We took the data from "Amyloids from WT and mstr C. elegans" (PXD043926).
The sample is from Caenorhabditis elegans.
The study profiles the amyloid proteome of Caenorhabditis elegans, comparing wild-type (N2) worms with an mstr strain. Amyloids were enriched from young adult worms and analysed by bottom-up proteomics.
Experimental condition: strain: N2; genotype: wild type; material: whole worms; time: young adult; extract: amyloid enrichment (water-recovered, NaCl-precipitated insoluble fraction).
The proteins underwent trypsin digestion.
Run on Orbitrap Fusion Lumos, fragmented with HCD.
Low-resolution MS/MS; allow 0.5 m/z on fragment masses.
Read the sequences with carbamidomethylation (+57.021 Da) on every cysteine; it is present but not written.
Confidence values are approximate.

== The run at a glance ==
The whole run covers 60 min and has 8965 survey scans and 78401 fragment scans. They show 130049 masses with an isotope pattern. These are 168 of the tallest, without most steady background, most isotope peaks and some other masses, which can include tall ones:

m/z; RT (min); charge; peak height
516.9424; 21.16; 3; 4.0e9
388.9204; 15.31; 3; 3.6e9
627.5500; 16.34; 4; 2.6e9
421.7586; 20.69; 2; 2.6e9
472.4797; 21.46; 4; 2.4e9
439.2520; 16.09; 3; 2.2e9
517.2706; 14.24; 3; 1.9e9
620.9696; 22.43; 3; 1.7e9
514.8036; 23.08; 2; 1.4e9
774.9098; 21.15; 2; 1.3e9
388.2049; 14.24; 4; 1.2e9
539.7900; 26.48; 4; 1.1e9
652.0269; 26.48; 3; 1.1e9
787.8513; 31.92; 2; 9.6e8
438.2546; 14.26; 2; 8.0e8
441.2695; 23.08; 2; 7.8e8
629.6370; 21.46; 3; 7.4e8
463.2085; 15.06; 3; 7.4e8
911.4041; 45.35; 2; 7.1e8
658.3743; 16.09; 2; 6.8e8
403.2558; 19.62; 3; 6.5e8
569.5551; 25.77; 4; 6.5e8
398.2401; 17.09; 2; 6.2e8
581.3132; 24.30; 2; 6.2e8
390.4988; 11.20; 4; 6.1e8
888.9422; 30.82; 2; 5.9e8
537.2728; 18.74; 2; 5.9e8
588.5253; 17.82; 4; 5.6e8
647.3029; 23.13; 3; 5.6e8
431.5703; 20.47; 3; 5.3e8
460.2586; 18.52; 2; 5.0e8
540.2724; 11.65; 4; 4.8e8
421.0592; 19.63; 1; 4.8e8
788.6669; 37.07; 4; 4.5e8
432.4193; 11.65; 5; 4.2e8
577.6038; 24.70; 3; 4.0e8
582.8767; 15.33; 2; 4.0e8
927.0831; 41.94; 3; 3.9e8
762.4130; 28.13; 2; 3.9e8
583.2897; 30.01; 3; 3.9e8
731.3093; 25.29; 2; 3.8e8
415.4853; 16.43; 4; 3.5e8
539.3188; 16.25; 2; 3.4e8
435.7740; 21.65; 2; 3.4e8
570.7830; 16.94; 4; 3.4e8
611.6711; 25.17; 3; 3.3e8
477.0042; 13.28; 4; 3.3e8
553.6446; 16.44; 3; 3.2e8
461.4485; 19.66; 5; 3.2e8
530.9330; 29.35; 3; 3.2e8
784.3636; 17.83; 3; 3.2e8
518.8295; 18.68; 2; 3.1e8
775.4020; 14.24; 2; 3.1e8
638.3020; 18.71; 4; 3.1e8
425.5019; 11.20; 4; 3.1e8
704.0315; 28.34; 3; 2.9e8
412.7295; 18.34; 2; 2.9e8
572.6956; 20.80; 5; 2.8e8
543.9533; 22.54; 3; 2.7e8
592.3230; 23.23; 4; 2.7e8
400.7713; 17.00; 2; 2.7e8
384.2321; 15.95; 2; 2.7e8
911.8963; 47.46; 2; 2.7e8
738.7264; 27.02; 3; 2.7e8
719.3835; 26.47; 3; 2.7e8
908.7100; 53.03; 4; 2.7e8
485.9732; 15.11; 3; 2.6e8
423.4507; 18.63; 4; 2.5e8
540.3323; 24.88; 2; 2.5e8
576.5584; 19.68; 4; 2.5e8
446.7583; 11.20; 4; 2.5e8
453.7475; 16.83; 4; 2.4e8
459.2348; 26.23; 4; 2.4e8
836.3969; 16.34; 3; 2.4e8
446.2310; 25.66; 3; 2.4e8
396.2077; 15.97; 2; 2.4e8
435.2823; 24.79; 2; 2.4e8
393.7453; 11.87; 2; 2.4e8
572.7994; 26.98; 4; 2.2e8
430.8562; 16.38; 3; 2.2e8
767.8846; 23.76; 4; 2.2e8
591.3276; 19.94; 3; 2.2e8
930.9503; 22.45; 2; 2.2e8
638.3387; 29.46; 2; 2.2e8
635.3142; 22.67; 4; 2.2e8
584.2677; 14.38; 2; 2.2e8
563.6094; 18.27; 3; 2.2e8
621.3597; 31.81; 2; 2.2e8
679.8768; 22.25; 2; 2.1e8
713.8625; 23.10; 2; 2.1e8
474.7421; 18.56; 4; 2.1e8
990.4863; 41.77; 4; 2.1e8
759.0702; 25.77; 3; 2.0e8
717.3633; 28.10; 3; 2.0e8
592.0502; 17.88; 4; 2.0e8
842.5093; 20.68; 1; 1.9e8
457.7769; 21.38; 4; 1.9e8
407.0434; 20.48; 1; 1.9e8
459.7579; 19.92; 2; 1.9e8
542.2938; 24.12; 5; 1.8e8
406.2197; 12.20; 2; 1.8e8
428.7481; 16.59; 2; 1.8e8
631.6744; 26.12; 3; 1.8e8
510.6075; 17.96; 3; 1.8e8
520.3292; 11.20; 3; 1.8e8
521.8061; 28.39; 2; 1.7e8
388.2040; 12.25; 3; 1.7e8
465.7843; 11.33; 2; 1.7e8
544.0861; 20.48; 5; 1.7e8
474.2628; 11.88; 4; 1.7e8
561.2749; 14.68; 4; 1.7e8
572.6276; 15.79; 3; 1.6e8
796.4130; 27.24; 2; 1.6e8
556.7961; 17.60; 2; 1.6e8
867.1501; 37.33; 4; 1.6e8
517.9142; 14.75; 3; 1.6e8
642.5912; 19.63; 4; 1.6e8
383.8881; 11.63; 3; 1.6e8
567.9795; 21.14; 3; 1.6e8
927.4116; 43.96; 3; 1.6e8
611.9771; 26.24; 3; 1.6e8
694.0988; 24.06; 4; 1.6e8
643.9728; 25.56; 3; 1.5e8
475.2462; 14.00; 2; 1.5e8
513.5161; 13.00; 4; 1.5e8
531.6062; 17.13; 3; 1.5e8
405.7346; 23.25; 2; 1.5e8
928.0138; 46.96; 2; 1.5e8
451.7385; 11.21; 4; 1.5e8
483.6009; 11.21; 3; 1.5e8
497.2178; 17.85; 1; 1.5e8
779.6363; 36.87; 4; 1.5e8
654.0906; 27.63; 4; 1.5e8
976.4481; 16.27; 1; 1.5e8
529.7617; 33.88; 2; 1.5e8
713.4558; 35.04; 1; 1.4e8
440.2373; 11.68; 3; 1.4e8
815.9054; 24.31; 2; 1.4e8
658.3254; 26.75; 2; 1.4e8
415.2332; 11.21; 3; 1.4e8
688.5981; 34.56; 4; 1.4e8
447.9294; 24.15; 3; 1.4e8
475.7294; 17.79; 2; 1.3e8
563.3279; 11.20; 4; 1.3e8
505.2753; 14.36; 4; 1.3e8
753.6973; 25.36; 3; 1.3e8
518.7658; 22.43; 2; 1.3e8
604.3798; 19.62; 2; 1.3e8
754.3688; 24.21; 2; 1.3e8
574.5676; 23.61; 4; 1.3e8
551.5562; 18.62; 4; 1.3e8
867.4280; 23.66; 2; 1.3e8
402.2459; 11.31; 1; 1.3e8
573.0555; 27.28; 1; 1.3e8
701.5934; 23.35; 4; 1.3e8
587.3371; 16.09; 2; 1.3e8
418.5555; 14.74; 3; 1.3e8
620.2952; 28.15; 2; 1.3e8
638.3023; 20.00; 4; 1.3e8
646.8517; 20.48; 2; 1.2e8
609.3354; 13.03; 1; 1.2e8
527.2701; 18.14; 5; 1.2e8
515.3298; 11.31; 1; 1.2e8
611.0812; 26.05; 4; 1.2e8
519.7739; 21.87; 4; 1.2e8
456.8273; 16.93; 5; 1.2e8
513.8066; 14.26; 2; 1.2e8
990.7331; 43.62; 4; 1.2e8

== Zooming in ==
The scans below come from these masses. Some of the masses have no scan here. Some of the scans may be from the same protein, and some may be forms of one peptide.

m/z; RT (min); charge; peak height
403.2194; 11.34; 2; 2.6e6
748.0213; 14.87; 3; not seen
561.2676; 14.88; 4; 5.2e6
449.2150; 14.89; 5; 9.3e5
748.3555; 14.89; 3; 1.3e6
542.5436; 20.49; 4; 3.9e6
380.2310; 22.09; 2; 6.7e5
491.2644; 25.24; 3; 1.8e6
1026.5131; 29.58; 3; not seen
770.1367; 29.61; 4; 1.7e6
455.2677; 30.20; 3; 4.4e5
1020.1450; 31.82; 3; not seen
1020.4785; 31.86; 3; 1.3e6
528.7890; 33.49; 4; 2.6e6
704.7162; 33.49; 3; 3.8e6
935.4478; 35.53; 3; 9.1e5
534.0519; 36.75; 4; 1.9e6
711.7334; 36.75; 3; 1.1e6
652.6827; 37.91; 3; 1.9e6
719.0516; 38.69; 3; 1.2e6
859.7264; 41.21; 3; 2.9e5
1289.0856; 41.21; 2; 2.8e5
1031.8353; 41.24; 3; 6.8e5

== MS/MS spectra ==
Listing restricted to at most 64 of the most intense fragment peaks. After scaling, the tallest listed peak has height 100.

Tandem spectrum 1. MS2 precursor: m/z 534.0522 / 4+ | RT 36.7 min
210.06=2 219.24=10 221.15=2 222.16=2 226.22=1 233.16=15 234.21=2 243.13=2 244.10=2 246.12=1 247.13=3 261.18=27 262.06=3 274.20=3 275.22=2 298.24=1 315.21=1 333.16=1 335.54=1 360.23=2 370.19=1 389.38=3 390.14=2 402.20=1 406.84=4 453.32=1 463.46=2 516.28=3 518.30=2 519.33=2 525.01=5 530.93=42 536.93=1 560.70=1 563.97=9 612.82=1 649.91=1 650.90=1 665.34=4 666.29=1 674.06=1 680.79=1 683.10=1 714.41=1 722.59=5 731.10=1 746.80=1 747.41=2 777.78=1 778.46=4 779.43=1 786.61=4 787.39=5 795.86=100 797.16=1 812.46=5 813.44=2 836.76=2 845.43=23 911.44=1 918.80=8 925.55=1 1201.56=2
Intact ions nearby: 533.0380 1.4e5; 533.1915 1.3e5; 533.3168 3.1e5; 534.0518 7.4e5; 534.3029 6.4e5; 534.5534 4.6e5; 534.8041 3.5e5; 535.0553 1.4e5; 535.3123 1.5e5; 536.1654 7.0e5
Candidate: ALLFVPQRAPFDLFENKK
Certainty: near certain, 98%
Interpreted peaks: y13(2+) at 795.86; y13(3+) at 530.93; y14(2+) at 845.43; y14(3+) at 563.97; y15(2+) at 918.80; y5 at 665.34; y6 at 778.46; y13-18(2+) at 786.61; y3 at 389.38; y4 at 518.30; y6 13C at 779.43; y5 13C at 666.29

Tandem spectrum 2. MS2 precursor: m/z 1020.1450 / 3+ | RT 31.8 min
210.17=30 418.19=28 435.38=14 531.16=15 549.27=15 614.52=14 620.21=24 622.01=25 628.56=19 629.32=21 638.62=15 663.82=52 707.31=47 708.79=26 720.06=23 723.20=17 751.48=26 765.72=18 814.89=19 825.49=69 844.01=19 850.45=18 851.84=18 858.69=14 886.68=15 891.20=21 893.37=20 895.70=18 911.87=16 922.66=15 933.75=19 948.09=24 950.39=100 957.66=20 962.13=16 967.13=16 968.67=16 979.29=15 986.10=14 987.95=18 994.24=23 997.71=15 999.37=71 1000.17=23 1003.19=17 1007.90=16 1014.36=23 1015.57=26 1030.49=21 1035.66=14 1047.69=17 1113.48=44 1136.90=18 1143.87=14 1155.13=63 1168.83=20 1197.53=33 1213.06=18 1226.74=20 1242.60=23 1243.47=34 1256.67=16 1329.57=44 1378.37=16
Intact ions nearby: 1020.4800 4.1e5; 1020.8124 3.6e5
Candidate: VGVSNRLVSSPCCIVTSEYGWSANMER
Certainty: near certain, 99%
Interpreted peaks: y8 at 950.39; b10 at 999.37; b8 at 825.49; y6 at 707.31; y9 at 1113.48; y11 at 1329.57; y3-17 at 418.19; b13(2+) at 708.79; y10(2+) at 622.01; y5 at 620.21; y10 at 1242.60; parent-18(3+) at 1014.36; b10 13C at 1000.17; y17(2+) at 1030.49; y7 at 893.37; b15(2+) at 814.89; b14(2+) or y13(2+) at 765.72; b25(2+) at 1378.37; b12 at 1256.67; y4 at 549.27

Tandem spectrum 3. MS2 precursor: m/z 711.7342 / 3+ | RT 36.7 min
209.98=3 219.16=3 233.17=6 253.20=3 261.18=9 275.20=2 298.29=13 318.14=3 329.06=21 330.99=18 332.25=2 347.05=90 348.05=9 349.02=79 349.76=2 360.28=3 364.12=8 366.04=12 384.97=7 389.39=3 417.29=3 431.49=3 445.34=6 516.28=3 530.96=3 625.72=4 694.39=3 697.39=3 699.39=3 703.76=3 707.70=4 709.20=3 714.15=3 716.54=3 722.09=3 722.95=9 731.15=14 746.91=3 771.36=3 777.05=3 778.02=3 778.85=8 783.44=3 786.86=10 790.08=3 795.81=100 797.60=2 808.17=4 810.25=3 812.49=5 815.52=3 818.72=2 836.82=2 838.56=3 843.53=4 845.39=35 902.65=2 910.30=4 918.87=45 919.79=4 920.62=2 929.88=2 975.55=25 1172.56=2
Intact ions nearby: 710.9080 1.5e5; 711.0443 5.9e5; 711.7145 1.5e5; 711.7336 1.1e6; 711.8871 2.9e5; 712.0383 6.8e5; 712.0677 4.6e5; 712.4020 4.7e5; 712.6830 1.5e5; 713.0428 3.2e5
The same neutral mass as scan 1, in a different charge state and at about the same time. Recurring here: that scan's y3, y13(2+), y14(2+) and y15(2+).
Candidate: ALLFVPQRAPFDLFENKK
Certainty: very likely, 85%
Interpreted peaks: y13(2+) at 795.81; y15(2+) at 918.87; y14(2+) at 845.39; b3 at 298.29; y13-18(2+) or y13-17(2+) at 786.86; b4 at 445.34; y3 at 389.39; y2 at 275.20

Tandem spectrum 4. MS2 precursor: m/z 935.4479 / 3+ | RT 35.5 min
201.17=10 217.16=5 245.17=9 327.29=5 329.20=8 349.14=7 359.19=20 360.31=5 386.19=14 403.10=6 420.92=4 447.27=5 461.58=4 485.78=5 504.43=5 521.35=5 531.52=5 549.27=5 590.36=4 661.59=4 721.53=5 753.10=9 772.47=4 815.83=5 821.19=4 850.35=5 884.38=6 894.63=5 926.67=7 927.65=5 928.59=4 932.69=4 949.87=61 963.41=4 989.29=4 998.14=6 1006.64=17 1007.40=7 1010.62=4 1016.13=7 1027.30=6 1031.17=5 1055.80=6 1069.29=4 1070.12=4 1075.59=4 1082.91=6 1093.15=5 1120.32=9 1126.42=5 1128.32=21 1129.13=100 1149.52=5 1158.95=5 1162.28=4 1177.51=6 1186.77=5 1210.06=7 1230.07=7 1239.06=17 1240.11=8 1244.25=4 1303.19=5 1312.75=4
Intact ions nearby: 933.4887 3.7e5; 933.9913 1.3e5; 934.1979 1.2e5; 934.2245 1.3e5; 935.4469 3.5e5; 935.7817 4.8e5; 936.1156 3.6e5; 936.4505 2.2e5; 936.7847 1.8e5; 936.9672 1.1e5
Candidate: SLQGYPFNPCLSEANYLEMESKVK
Certainty: near certain, 99%
Interpreted peaks: y16(2+) at 949.87; y19(2+) at 1128.32; y21(2+) at 1239.06; y17(2+) at 1006.64; b4 at 386.19; b2 at 201.17; y19(3+) at 753.10; b3 at 329.20; y20(2+) at 1210.06; y7 at 850.35; b5 at 549.27; y5 at 590.36; y8 at 963.41; y14(2+) at 821.19

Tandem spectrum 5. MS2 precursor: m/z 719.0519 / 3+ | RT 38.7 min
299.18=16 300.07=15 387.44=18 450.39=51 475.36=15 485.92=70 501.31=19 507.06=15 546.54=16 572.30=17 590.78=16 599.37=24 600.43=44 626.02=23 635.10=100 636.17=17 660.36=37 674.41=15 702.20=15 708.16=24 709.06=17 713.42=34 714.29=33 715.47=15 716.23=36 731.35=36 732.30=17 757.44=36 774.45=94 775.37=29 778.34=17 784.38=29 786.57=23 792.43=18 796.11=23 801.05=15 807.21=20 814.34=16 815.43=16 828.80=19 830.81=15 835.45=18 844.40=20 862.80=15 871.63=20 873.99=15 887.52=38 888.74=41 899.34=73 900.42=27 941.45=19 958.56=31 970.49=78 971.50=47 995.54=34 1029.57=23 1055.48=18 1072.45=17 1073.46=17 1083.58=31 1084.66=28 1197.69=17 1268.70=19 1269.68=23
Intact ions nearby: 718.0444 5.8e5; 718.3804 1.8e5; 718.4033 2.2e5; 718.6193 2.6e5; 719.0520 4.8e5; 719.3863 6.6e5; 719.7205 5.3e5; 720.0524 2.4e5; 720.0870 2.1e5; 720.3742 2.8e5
Candidate: VRMNVLADALNAINNAEK(carb)R
Certainty: very likely, 90%
Interpreted peaks: b12(2+) at 635.10; y6 at 774.45; b9 at 970.49; b8 at 899.34; b9(2+) at 485.92; b8(2+) at 450.39; b9 13C at 971.50; b5 at 600.43; y7 at 887.52; y5 at 660.36; b6 at 713.42; b10 at 1083.58; y8 at 958.56; y6 13C at 775.37; b7 at 784.38; b8 13C at 900.42; b11(2+) at 599.37; b12-18(2+) at 626.02; y8-17 or y17-18(2+) at 941.45; b12 at 1268.70; b4 at 501.31; y9-17 at 1055.48; y14(2+) at 778.34; a5 at 572.30; y9 at 1072.45; b11 at 1197.69; y3 at 475.36

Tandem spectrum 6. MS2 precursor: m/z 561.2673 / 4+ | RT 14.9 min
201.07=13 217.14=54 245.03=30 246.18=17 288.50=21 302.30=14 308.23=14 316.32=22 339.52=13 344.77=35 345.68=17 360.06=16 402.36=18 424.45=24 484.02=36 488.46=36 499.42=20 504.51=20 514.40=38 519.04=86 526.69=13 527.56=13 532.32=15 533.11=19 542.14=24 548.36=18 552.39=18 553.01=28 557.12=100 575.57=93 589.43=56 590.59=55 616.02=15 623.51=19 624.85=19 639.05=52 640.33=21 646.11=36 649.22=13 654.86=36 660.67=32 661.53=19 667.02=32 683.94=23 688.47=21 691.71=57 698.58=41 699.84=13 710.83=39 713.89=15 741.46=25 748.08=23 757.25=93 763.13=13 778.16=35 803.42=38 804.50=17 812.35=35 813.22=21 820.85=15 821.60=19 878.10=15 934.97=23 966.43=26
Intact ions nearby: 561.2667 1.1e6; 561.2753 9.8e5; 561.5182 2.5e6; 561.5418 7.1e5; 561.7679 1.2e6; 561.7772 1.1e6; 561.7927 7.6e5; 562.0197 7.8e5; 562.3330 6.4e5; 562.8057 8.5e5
Candidate: GIHGEHSESEGGVYDISNKAR
Certainty: near certain, 99%
Interpreted peaks: parent-18(4+) at 557.12; y5 at 575.57; b15(3+) at 519.04; y19(3+) at 691.71; b12(2+) at 589.43; b13(2+) at 639.05; y13(2+) at 698.58; y7 at 803.42; y8(2+) at 484.02; y4 at 488.46; y12(2+) at 654.86; b15(2+) at 778.16; y6(2+) at 344.77; y8 at 966.43; b8(2+) at 424.45; b18(2+) at 934.97; b6(2+) at 316.32; y6 at 688.47; y5(2+) at 288.50; y7(2+) at 402.36; y7 13C at 804.50; b7(2+) at 360.06; b17(2+) at 878.10; b3 at 308.23; y14(2+) at 763.13

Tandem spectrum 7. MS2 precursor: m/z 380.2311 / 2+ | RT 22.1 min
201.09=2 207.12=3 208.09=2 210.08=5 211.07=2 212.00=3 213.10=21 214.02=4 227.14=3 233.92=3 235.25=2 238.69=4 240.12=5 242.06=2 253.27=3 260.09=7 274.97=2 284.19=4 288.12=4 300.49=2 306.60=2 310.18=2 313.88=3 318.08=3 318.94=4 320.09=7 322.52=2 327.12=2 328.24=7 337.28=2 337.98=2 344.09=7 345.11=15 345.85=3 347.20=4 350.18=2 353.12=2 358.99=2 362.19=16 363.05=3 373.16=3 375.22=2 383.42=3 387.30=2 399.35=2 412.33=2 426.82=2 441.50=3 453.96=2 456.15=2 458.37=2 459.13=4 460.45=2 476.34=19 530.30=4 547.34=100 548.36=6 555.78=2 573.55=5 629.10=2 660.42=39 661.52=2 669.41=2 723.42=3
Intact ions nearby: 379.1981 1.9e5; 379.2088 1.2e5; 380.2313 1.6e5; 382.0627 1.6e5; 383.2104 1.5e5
Candidate: VLAMGIR
Certainty: very likely, 90%
Interpreted peaks: y5 at 547.34; y6 at 660.42; b2 at 213.10; y4 at 476.34; y3 at 345.11; y5 13C at 548.36; b3 at 284.19; y2 at 288.12; y5-17 at 530.30; y6 13C at 661.52

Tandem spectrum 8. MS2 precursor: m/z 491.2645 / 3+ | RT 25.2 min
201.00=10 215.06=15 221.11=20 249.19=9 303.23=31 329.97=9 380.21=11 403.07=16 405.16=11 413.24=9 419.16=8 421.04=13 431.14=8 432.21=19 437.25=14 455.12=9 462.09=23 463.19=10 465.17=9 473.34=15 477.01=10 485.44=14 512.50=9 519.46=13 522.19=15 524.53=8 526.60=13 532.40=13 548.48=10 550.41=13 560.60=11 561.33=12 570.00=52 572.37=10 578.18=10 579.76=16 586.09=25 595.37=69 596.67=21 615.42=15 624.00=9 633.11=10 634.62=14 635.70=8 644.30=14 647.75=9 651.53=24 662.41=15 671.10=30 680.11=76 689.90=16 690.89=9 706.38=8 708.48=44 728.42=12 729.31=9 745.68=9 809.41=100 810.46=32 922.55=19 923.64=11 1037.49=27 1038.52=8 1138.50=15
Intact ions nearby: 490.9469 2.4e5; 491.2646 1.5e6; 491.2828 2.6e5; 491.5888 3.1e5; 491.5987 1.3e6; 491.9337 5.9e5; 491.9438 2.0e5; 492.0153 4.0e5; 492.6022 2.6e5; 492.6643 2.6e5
Candidate: LGYTDITIYEKR
Certainty: near certain, 99%
Interpreted peaks: y6 at 809.41; y11(2+) at 680.11; y4 at 595.37; y9(2+) at 570.00; y5 at 708.48; y6 13C at 810.46; y2 at 303.23; y8 at 1037.49; y10(2+) at 651.53; y7(2+) at 462.09; y3 at 432.21; y7 at 922.55; parent-18(3+) at 485.44; y8(2+) at 519.46; y7 13C at 923.64; y6(2+) at 405.16; y8 13C at 1038.52

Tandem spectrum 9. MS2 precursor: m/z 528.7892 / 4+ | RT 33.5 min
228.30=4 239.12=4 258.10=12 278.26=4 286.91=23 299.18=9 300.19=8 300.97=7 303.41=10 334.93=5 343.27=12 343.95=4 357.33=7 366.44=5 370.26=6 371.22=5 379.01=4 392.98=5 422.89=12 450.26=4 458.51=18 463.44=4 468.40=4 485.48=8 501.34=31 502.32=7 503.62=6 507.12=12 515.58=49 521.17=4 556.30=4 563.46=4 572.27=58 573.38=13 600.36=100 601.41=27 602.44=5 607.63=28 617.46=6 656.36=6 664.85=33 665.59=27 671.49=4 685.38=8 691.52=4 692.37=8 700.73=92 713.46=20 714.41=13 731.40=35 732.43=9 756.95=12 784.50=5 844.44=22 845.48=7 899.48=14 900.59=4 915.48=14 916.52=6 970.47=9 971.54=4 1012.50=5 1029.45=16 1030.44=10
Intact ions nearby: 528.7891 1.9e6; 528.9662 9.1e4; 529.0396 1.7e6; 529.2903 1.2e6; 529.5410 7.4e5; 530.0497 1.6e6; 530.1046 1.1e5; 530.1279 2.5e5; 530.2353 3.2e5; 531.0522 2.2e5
Against scan 5, this peptide measures about 43.01 Da lighter. The peaks in common include that scan's b4, b5, b6, b7, b8, b8(2+) and b9. Moved by the same mass: that scan's y5 to 617.46, y6 to 731.40, y7 to 844.44, y8 to 915.48, y9 to 1029.45.
Candidate: VRMNVLADALNAINNAEKR
Certainty: near certain, 99%
Interpreted peaks: b5 at 600.36; y13(2+) at 700.73; y10(2+) at 572.27; y9(2+) at 515.58; y6 at 731.40; y12(2+) at 664.85; b4 at 501.34; y11(2+) at 607.63; b5 13C at 601.41; y7 at 844.44; b6 at 713.46; y8(2+) at 458.51; y9 at 1029.45; y8 at 915.48; b8 at 899.48; y14(2+) at 756.95; y7(2+) at 422.89; y9 13C at 1030.44; y6 13C at 732.43; b9 at 970.47; a6 at 685.38; b4 13C at 502.32; y7 13C at 845.48; b3-17 at 370.26; y5 at 617.46; y8 13C at 916.52; b7 at 784.50; y9-17 at 1012.50; b8 13C at 900.59; b9 13C at 971.54; b8(2+) at 450.26; b2-17 at 239.12

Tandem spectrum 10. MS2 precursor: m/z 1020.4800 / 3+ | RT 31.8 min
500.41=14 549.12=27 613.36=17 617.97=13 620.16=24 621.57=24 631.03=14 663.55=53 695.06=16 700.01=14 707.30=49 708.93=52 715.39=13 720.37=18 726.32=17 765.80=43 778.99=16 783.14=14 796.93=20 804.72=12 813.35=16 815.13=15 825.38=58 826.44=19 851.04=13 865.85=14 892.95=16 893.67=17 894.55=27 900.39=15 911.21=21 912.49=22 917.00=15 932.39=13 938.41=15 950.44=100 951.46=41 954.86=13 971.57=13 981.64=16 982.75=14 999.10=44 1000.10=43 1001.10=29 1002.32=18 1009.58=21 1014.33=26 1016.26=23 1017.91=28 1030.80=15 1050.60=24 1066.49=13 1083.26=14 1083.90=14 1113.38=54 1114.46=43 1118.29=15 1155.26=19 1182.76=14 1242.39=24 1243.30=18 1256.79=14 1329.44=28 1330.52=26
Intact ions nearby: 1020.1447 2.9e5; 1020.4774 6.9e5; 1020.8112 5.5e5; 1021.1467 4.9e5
Candidate: VGVSNRLVSSPCCIVTSEYGWSANMER as its M+1 isotope
Certainty: near certain, 99%
Interpreted peaks: y8 at 950.44; b8 at 825.38; y9 at 1113.38; b13(2+) at 708.93; y6 at 707.30; b14(2+) or y13(2+) at 765.80; y9 13C at 1114.46; y8 13C at 951.46; y11 at 1329.44; y4 at 549.12; parent-18(3+) at 1014.33; y11 13C at 1330.52; y10 at 1242.39; y5 at 620.16; b9 at 912.49; b8 13C at 826.44; y10 13C at 1243.30; b7 at 726.32; b15(2+) at 815.13; y17(2+) at 1030.80; b16(2+) at 865.85; b20(2+) at 1083.90; b10(2+) at 500.41

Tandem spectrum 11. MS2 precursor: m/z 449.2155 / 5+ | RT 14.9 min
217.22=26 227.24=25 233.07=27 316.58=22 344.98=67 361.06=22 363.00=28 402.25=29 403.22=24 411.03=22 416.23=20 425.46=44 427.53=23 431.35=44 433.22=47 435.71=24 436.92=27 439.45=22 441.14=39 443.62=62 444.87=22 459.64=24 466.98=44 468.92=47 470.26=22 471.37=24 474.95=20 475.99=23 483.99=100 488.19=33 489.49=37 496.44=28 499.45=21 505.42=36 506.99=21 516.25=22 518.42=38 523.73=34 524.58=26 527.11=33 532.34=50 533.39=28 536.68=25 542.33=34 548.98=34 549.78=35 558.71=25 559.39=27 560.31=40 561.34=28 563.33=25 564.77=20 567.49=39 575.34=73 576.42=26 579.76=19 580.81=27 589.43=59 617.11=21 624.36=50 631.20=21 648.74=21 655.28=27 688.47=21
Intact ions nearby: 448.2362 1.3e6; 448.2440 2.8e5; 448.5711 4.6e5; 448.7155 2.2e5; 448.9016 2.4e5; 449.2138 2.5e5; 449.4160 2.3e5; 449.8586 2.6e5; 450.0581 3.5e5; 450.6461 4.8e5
The same neutral mass as scan 6, at another charge and at about the same time. Shared peaks include that scan's b12(2+), y4, y5 and y6.
Candidate: GIHGEHSESEGGVYDISNKAR
Certainty: near certain, 99%
Interpreted peaks: y5 at 575.34; b12(2+) at 589.43; b10(2+) at 532.34; y4 at 488.19; y5 13C at 576.42; y4-18 at 470.26; y6 at 688.47; b6 at 631.20

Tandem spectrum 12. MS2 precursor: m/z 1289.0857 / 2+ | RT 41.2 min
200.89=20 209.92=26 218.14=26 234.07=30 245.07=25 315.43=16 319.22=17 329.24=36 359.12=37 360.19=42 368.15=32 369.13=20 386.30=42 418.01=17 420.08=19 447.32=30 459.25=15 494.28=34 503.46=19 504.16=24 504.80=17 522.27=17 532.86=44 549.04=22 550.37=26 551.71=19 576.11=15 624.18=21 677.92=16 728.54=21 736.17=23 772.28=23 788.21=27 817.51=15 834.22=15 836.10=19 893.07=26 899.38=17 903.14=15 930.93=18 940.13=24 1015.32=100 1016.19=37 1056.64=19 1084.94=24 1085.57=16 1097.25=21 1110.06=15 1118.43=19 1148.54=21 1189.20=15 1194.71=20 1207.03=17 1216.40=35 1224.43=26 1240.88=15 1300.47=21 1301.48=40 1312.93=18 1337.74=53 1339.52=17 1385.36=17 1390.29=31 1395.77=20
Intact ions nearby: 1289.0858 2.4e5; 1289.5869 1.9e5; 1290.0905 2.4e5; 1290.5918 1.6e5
Against scan 4, the neutral mass is about 227.17 Da lighter. Shared peaks include that scan's b3 and b4. Moved by the same mass, divided by the ion's charge: that scan's y16(2+) to 836.10 (y14(2+) here), y17(2+) to 893.07 (y15(2+) here).
Candidate: SLQGYPFNPCLSEANYLEMESK
Certainty: near certain, 99%
Interpreted peaks: y17(2+) at 1015.32; b4 at 386.30; b3 at 329.24; y4 at 494.28; b4-18 at 368.15; y2 at 234.07; y15(2+) at 893.07; y14(2+) at 836.10; y7 at 899.38; y20(2+) at 1189.20

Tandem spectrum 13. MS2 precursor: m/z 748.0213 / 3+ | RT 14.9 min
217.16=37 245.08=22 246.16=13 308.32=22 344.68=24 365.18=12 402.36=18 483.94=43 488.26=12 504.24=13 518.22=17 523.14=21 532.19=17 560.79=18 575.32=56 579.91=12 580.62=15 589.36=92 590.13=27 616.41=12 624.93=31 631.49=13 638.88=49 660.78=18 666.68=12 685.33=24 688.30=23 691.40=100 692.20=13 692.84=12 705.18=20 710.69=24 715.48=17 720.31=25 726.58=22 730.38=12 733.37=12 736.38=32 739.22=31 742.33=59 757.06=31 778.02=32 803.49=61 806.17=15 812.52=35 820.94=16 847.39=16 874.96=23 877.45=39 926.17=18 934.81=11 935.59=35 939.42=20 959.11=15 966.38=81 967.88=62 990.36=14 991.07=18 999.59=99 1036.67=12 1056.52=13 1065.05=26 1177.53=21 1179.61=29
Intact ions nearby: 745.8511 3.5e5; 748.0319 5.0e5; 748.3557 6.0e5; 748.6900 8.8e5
Same neutral mass as scan 11, in a different charge state and at about the same time. The peaks in common include scan 11's b12(2+), y4, y5 and y6.
Candidate: GIHGEHSESEGGVYDISNKAR
Certainty: near certain, 99%
Interpreted peaks: y19(3+) at 691.40; b12(2+) at 589.36; y8 at 966.38; y18(2+) at 967.88; y7 at 803.49; parent-18(3+) at 742.33; y5 at 575.32; b13(2+) at 638.88; y8(2+) at 483.94; b15(2+) at 778.02; y11 at 1179.61; b14(2+) at 720.31; y6(2+) at 344.68; y16(2+) at 874.96; y6 at 688.30; b3 at 308.32; b12 at 1177.53; y17(2+) at 939.42; y7(2+) at 402.36; b11(2+) at 560.79; b8 at 847.39; b4 at 365.18; y19(2+) at 1036.67; y4 at 488.26; b18(2+) at 934.81

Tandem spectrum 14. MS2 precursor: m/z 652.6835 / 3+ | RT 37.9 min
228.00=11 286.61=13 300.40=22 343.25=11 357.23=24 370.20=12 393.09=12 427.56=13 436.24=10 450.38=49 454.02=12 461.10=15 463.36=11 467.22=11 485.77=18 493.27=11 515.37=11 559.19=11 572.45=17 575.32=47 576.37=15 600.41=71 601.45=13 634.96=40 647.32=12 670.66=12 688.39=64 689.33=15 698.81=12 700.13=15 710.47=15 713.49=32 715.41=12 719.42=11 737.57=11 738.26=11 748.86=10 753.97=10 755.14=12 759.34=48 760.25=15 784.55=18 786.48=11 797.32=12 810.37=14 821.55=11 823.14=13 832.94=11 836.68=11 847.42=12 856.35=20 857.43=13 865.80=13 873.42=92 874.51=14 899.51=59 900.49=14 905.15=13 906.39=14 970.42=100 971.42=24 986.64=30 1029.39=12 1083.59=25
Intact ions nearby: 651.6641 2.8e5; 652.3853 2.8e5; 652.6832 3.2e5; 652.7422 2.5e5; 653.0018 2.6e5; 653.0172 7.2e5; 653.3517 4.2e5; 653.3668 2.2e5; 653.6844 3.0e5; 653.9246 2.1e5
Relative to scan 9, this peptide measures about 156.10 Da lighter. The peaks in common include that scan's b5, b6, b7, b8, b8(2+) and b9. Shifted by that mass: that scan's y5 to 461.10 (y4 here), y6 to 575.32 (y5 here), y7 to 688.39 (y6 here), y8 to 759.34 (y7 here), y9 to 873.42 (y8 here).
Candidate: VRMNVLADALNAINNAEK
Certainty: near certain, 99%
Interpreted peaks: b9 at 970.42; y8 at 873.42; b5 at 600.41; y6 at 688.39; b8 at 899.51; b8(2+) at 450.38; y7 at 759.34; y5 at 575.32; b12(2+) at 634.96; b6 at 713.49; y9 at 986.64; b10 at 1083.59; b9 13C at 971.42; b6(2+) at 357.23; b9(2+) at 485.77; b7 at 784.55; y6 13C at 689.33; y5 13C at 576.37; y4 at 461.10; y7 13C at 760.25; b8 13C at 900.49; y8 13C at 874.51; b5 13C at 601.45; b3-17 at 370.20

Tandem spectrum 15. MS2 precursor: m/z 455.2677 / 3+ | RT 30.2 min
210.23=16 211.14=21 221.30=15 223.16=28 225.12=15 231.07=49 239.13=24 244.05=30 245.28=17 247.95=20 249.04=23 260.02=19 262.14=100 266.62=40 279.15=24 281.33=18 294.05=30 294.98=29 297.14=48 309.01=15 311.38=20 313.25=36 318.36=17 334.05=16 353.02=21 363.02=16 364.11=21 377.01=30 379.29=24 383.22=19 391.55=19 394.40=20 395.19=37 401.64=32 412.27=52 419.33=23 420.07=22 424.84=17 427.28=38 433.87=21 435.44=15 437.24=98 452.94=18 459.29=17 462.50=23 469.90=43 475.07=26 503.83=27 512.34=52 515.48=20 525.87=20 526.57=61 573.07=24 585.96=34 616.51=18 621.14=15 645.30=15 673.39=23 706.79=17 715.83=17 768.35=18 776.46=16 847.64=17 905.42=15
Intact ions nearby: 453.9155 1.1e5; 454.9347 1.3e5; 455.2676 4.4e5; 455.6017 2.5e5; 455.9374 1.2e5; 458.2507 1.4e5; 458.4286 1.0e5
Candidate: KHLGGKILGFFF
Certainty: very likely, 95%
Interpreted peaks: b10(2+) at 526.57; y2 at 313.25; b3 at 379.29; b4-17 at 419.33; b6(2+) at 311.38; b9(2+) at 452.94; b8 at 847.64

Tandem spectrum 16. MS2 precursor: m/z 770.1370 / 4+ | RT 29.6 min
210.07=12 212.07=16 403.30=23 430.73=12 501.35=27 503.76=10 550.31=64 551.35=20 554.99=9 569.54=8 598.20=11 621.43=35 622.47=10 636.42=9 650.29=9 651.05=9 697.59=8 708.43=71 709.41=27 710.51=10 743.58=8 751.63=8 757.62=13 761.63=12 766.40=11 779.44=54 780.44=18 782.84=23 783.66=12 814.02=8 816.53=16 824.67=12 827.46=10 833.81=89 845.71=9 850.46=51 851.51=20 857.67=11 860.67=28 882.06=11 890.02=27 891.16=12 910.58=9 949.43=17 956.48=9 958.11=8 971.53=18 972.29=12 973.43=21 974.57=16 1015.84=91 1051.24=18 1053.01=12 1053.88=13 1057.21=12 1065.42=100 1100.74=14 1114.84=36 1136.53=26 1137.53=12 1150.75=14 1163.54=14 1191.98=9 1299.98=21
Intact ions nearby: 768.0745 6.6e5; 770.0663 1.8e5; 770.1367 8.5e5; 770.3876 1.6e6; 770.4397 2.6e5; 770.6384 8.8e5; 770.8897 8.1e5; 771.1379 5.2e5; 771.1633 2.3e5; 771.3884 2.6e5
Candidate: MKENQTQIYYITGESKDVVAASAFVER
Certainty: near certain, 99%
Interpreted peaks: b18(2+) at 1065.42; b17(2+) at 1015.84; y16(2+) at 833.81; y6 at 708.43; y4 at 550.31; y7 at 779.44; y8 at 850.46; b19(2+) at 1114.84; y5 at 621.43; y6 13C at 709.41; y17(2+) at 890.02; b9 at 1136.53; y3 at 403.30; y15(2+) or y21(3+) at 782.84; b8 at 973.43; y4 13C at 551.35; y8 13C at 851.51; y7 13C at 780.44; y18(2+) at 971.53; y9 at 949.43; b8 13C at 974.57; y11 at 1163.54; b12(2+) at 757.62; b9 13C at 1137.53; y19(2+) at 1053.01; b7(2+) at 430.73; y5 13C at 622.47; b10(2+) at 650.29; b8-17 at 956.48; b16(2+) at 958.11; b19(3+) at 743.58

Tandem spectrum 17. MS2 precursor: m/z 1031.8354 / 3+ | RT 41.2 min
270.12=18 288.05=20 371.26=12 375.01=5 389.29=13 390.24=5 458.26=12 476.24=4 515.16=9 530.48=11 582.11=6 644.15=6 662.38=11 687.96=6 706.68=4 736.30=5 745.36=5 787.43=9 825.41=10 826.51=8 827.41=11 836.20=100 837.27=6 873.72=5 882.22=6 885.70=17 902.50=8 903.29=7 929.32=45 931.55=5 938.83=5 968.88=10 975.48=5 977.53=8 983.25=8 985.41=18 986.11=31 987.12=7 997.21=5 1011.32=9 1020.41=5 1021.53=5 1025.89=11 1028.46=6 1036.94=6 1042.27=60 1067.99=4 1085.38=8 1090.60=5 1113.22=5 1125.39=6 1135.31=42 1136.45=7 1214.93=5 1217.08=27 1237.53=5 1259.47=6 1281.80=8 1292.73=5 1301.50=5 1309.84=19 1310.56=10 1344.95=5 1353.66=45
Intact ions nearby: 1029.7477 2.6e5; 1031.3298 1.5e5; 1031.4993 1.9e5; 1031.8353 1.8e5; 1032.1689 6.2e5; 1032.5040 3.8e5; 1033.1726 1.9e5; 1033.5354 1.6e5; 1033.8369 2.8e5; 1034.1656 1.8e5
Candidate: (ac)-SSATSGEYWLISVPGEKGANDAWDKLNR
Certainty: near certain, 99%
Interpreted peaks: y15(2+) at 836.20; y19(2+) at 1042.27; y24(2+) at 1353.66; y17(2+) at 929.32; y20(2+) at 1135.31; y23(2+) at 1309.84; y18(2+) at 985.41; b3-18 at 270.12; y16(2+) at 885.70; b4 at 389.29; b5-18 at 458.26; b4-18 at 371.26; parent-18(3+) at 1025.89; y4 at 530.48; b7 at 662.38; b8 at 825.41; y14(2+) at 787.43; y7 at 902.50; b11 at 1237.53; b4 13C at 390.24; b5 at 476.24

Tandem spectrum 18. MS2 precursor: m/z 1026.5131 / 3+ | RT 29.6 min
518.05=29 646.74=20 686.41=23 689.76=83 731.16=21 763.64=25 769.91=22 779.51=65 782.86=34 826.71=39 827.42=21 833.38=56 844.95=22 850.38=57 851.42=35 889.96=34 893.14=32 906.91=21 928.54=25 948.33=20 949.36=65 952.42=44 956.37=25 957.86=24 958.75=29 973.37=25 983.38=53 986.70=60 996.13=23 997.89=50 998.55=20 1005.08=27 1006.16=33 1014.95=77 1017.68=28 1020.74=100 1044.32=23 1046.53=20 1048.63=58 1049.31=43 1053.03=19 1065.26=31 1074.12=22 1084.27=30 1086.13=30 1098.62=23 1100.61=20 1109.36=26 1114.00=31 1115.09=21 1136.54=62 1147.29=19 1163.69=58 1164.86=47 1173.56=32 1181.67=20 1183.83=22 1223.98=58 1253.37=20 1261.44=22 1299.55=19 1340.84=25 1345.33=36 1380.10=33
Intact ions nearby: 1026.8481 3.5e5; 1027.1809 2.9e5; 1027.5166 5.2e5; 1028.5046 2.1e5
Same neutral mass as scan 16, at another charge and at about the same time. The peaks in common include scan 16's b16(2+), b18(2+), y7, y9, y11, y16(2+), y17(2+) and y19(2+).
Candidate: MKENQTQIYYITGESKDVVAASAFVER
Certainty: near certain, 99%
Interpreted peaks: parent-18(3+) at 1020.74; y13(2+) at 689.76; y9 at 949.36; y7 at 779.51; b9 at 1136.54; y22(2+) at 1223.98; y11 at 1163.69; y10 at 1048.63; y8 or b14(2+) at 850.38; y16(2+) at 833.38; y11 13C at 1164.86; y24(2+) at 1345.33; y15(2+) or y21(3+) at 782.86; y17(2+) at 889.96; y21(2+) at 1173.56; b18(2+) at 1065.26; b8-17 at 956.37; b8 at 973.37; b16(2+) at 957.86; y19(2+) at 1053.03; b10 at 1299.55

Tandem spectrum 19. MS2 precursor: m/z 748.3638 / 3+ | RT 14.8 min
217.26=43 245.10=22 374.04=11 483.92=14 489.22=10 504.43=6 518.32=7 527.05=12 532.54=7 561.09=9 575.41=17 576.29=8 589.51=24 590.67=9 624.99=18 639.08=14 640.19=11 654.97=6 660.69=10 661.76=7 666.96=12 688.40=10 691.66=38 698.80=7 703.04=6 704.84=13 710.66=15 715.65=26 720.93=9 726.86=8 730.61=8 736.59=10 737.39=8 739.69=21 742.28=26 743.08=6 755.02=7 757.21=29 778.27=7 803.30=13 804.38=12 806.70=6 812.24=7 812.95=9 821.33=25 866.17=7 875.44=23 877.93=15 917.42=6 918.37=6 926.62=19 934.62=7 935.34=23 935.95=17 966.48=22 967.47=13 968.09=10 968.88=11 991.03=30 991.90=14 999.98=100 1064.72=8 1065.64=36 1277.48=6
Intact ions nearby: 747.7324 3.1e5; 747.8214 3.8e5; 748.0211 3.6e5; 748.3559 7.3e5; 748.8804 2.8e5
Against scan 13, the neutral mass is about 1.03 Da heavier. Recurring here: that scan's b11(2+), b12(2+), b13(2+), b15(2+), y16(2+) and y19(3+).
Candidate: GIHGEHSESEGGVYDISN(deam)KAR
Certainty: likely, 65%
Alternatives: GIHGEHSESEGGVYDISNKAR as its M+1 isotope, long shot, 25%
Deamidation and a 13C precursor both add about 1 Da.
Interpreted peaks (top candidate): y19(3+) at 691.66; b12(2+) at 589.51; b18(2+) at 935.34; y16(2+) at 875.44; y4(2+) at 245.10; b18-18(2+) at 926.62; b17(2+) at 877.93; b13(2+) at 639.08; b19(3+) at 666.96; y18(2+) at 968.88; y4 at 489.22; b11(2+) at 561.09; y13(2+) at 698.80; b15(2+) at 778.27; b9 at 934.62; y15(2+) at 806.70

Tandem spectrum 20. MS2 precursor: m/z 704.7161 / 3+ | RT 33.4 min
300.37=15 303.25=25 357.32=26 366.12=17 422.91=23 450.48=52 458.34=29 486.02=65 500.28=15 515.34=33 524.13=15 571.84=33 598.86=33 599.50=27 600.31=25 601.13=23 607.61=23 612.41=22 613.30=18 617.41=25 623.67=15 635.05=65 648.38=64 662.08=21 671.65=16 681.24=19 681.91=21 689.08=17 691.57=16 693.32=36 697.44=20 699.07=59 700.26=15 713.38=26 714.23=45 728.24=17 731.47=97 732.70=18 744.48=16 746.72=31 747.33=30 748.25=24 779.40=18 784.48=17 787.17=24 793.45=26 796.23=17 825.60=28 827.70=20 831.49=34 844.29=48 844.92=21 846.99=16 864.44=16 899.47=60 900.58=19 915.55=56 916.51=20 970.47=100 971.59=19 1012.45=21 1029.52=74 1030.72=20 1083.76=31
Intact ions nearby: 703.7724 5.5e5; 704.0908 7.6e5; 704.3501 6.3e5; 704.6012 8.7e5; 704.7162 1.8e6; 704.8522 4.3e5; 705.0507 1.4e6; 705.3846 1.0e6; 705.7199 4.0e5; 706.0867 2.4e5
Same neutral mass as scan 9, in a different charge state and at about the same time. Recurring here: scan 9's y7, y7(2+), y8, y8(2+), y9, y9(2+), y10(2+) and y11(2+).
Candidate: VRMNVLADALNAINNAEKR
Certainty: near certain, 99%
Interpreted peaks: b9 at 970.47; y6 at 731.47; y9 at 1029.52; b12(2+) at 635.05; b9(2+) at 486.02; b8 at 899.47; parent-18(3+) at 699.07; y8 at 915.55; b8(2+) at 450.48; y7 at 844.29; y9(2+) at 515.34; y10(2+) at 571.84; y8(2+) at 458.34; b11(2+) at 599.50; b6(2+) at 357.32; b6 at 713.38; y5 at 617.41; y2 at 303.25; y11(2+) at 607.61; y7(2+) at 422.91; y9 13C at 1030.72; y8 13C at 916.51; b8 13C at 900.58; b9 13C at 971.59; b7 at 784.48; b13(2+) or y13-18(2+) at 691.57

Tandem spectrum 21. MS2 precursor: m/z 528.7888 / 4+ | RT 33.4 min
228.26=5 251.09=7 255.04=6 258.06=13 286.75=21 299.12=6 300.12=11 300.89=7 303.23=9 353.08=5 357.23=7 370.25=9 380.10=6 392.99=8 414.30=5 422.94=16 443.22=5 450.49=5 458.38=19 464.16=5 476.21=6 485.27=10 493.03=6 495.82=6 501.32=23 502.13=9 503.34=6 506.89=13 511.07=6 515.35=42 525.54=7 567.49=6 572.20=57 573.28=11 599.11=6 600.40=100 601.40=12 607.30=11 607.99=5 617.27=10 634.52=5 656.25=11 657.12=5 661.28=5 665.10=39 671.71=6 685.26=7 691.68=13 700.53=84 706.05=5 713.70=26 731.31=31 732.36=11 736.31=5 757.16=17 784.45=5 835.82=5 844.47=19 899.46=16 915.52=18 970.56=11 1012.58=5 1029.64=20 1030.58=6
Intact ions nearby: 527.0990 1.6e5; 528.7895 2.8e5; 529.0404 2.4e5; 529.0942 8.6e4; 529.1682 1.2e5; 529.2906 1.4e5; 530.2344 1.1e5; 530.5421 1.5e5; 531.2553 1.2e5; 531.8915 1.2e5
The same neutral mass as scan 20, in a different charge state and at about the same time. Recurring here: that scan's y7, y7(2+), y8, y8(2+), y9, y9(2+), y10(2+) and y11(2+).
Candidate: VRMNVLADALNAINNAEKR
Certainty: near certain, 99%
Interpreted peaks: b5 at 600.40; y13(2+) at 700.53; y10(2+) at 572.20; y9(2+) at 515.35; y12(2+) at 665.10; y6 at 731.31; b4 at 501.32; y9 at 1029.64; y7 at 844.47; y8(2+) at 458.38; y8 at 915.52; y14(2+) at 757.16; b8 at 899.46; y7(2+) at 422.94; b13(2+) or y13-18(2+) at 691.68; b5 13C at 601.40; b9 at 970.56; y6 13C at 732.36; y11(2+) at 607.30; y5 at 617.27; b4 13C at 502.13; y2 at 303.23; b3-17 at 370.25; y9 13C at 1030.58; y3-18 at 414.30; b7 at 784.45; a2 at 228.26; y9-17 at 1012.58

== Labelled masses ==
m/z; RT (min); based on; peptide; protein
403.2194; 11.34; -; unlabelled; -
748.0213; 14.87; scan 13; GIHGEHSESEGGVYDISNKAR; F46H5.3
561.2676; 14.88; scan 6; GIHGEHSESEGGVYDISNKAR; F46H5.3
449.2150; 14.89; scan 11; GIHGEHSESEGGVYDISNKAR; F46H5.3
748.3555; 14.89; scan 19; GIHGEHSESEGGVYDISN(deam)KAR (uncertain); F46H5.3
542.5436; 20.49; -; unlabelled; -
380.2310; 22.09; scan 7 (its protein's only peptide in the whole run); VLAMGIR; catp-8 (rests on one peptide)
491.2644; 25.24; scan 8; LGYTDITIYEKR; dpyd-1
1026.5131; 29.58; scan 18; MKENQTQIYYITGESKDVVAASAFVER; hsp-90
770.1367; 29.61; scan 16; MKENQTQIYYITGESKDVVAASAFVER; hsp-90
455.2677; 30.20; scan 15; KHLGGKILGFFF; rps-15a
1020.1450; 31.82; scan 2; VGVSNRLVSSPCCIVTSEYGWSANMER; hsp-90
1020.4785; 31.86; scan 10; VGVSNRLVSSPCCIVTSEYGWSANMER as its M+1 isotope; hsp-90
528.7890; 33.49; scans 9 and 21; VRMNVLADALNAINNAEKR; rps-15a
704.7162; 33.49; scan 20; VRMNVLADALNAINNAEKR; rps-15a
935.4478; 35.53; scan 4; SLQGYPFNPCLSEANYLEMESKVK; F46H5.3
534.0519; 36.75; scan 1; ALLFVPQRAPFDLFENKK; hsp-90
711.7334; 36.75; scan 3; ALLFVPQRAPFDLFENKK; hsp-90
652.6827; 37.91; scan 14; VRMNVLADALNAINNAEK; rps-15a
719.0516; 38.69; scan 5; VRMNVLADALNAINNAEK(carb)R; rps-15a
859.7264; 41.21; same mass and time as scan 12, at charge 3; SLQGYPFNPCLSEANYLEMESK; F46H5.3
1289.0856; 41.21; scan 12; SLQGYPFNPCLSEANYLEMESK; F46H5.3
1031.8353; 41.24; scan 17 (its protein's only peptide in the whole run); (ac)-SSATSGEYWLISVPGEKGANDAWDKLNR; vha-11 (rests on one peptide)

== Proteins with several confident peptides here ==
- Scans 1, 2, 3, 10, 16 and 18: 3 peptides of Heat shock protein 90 (hsp-90, Q18688). These scans cover residues 310-327, 454-480 and 556-582 of its 702 residues.
- Scans 4, 6, 11, 12, 13 and 19: 3 peptides of Probable arginine kinase F46H5.3 (F46H5.3, Q10454). These scans cover residues 170-193 and 350-370 of its 396 residues.
- Scans 5, 9, 14, 15, 20 and 21: 3 peptides of Ribosomal Protein, Small subunit (rps-15a, O17218). These scans cover residues 2-20 and 119-130 of its 130 residues.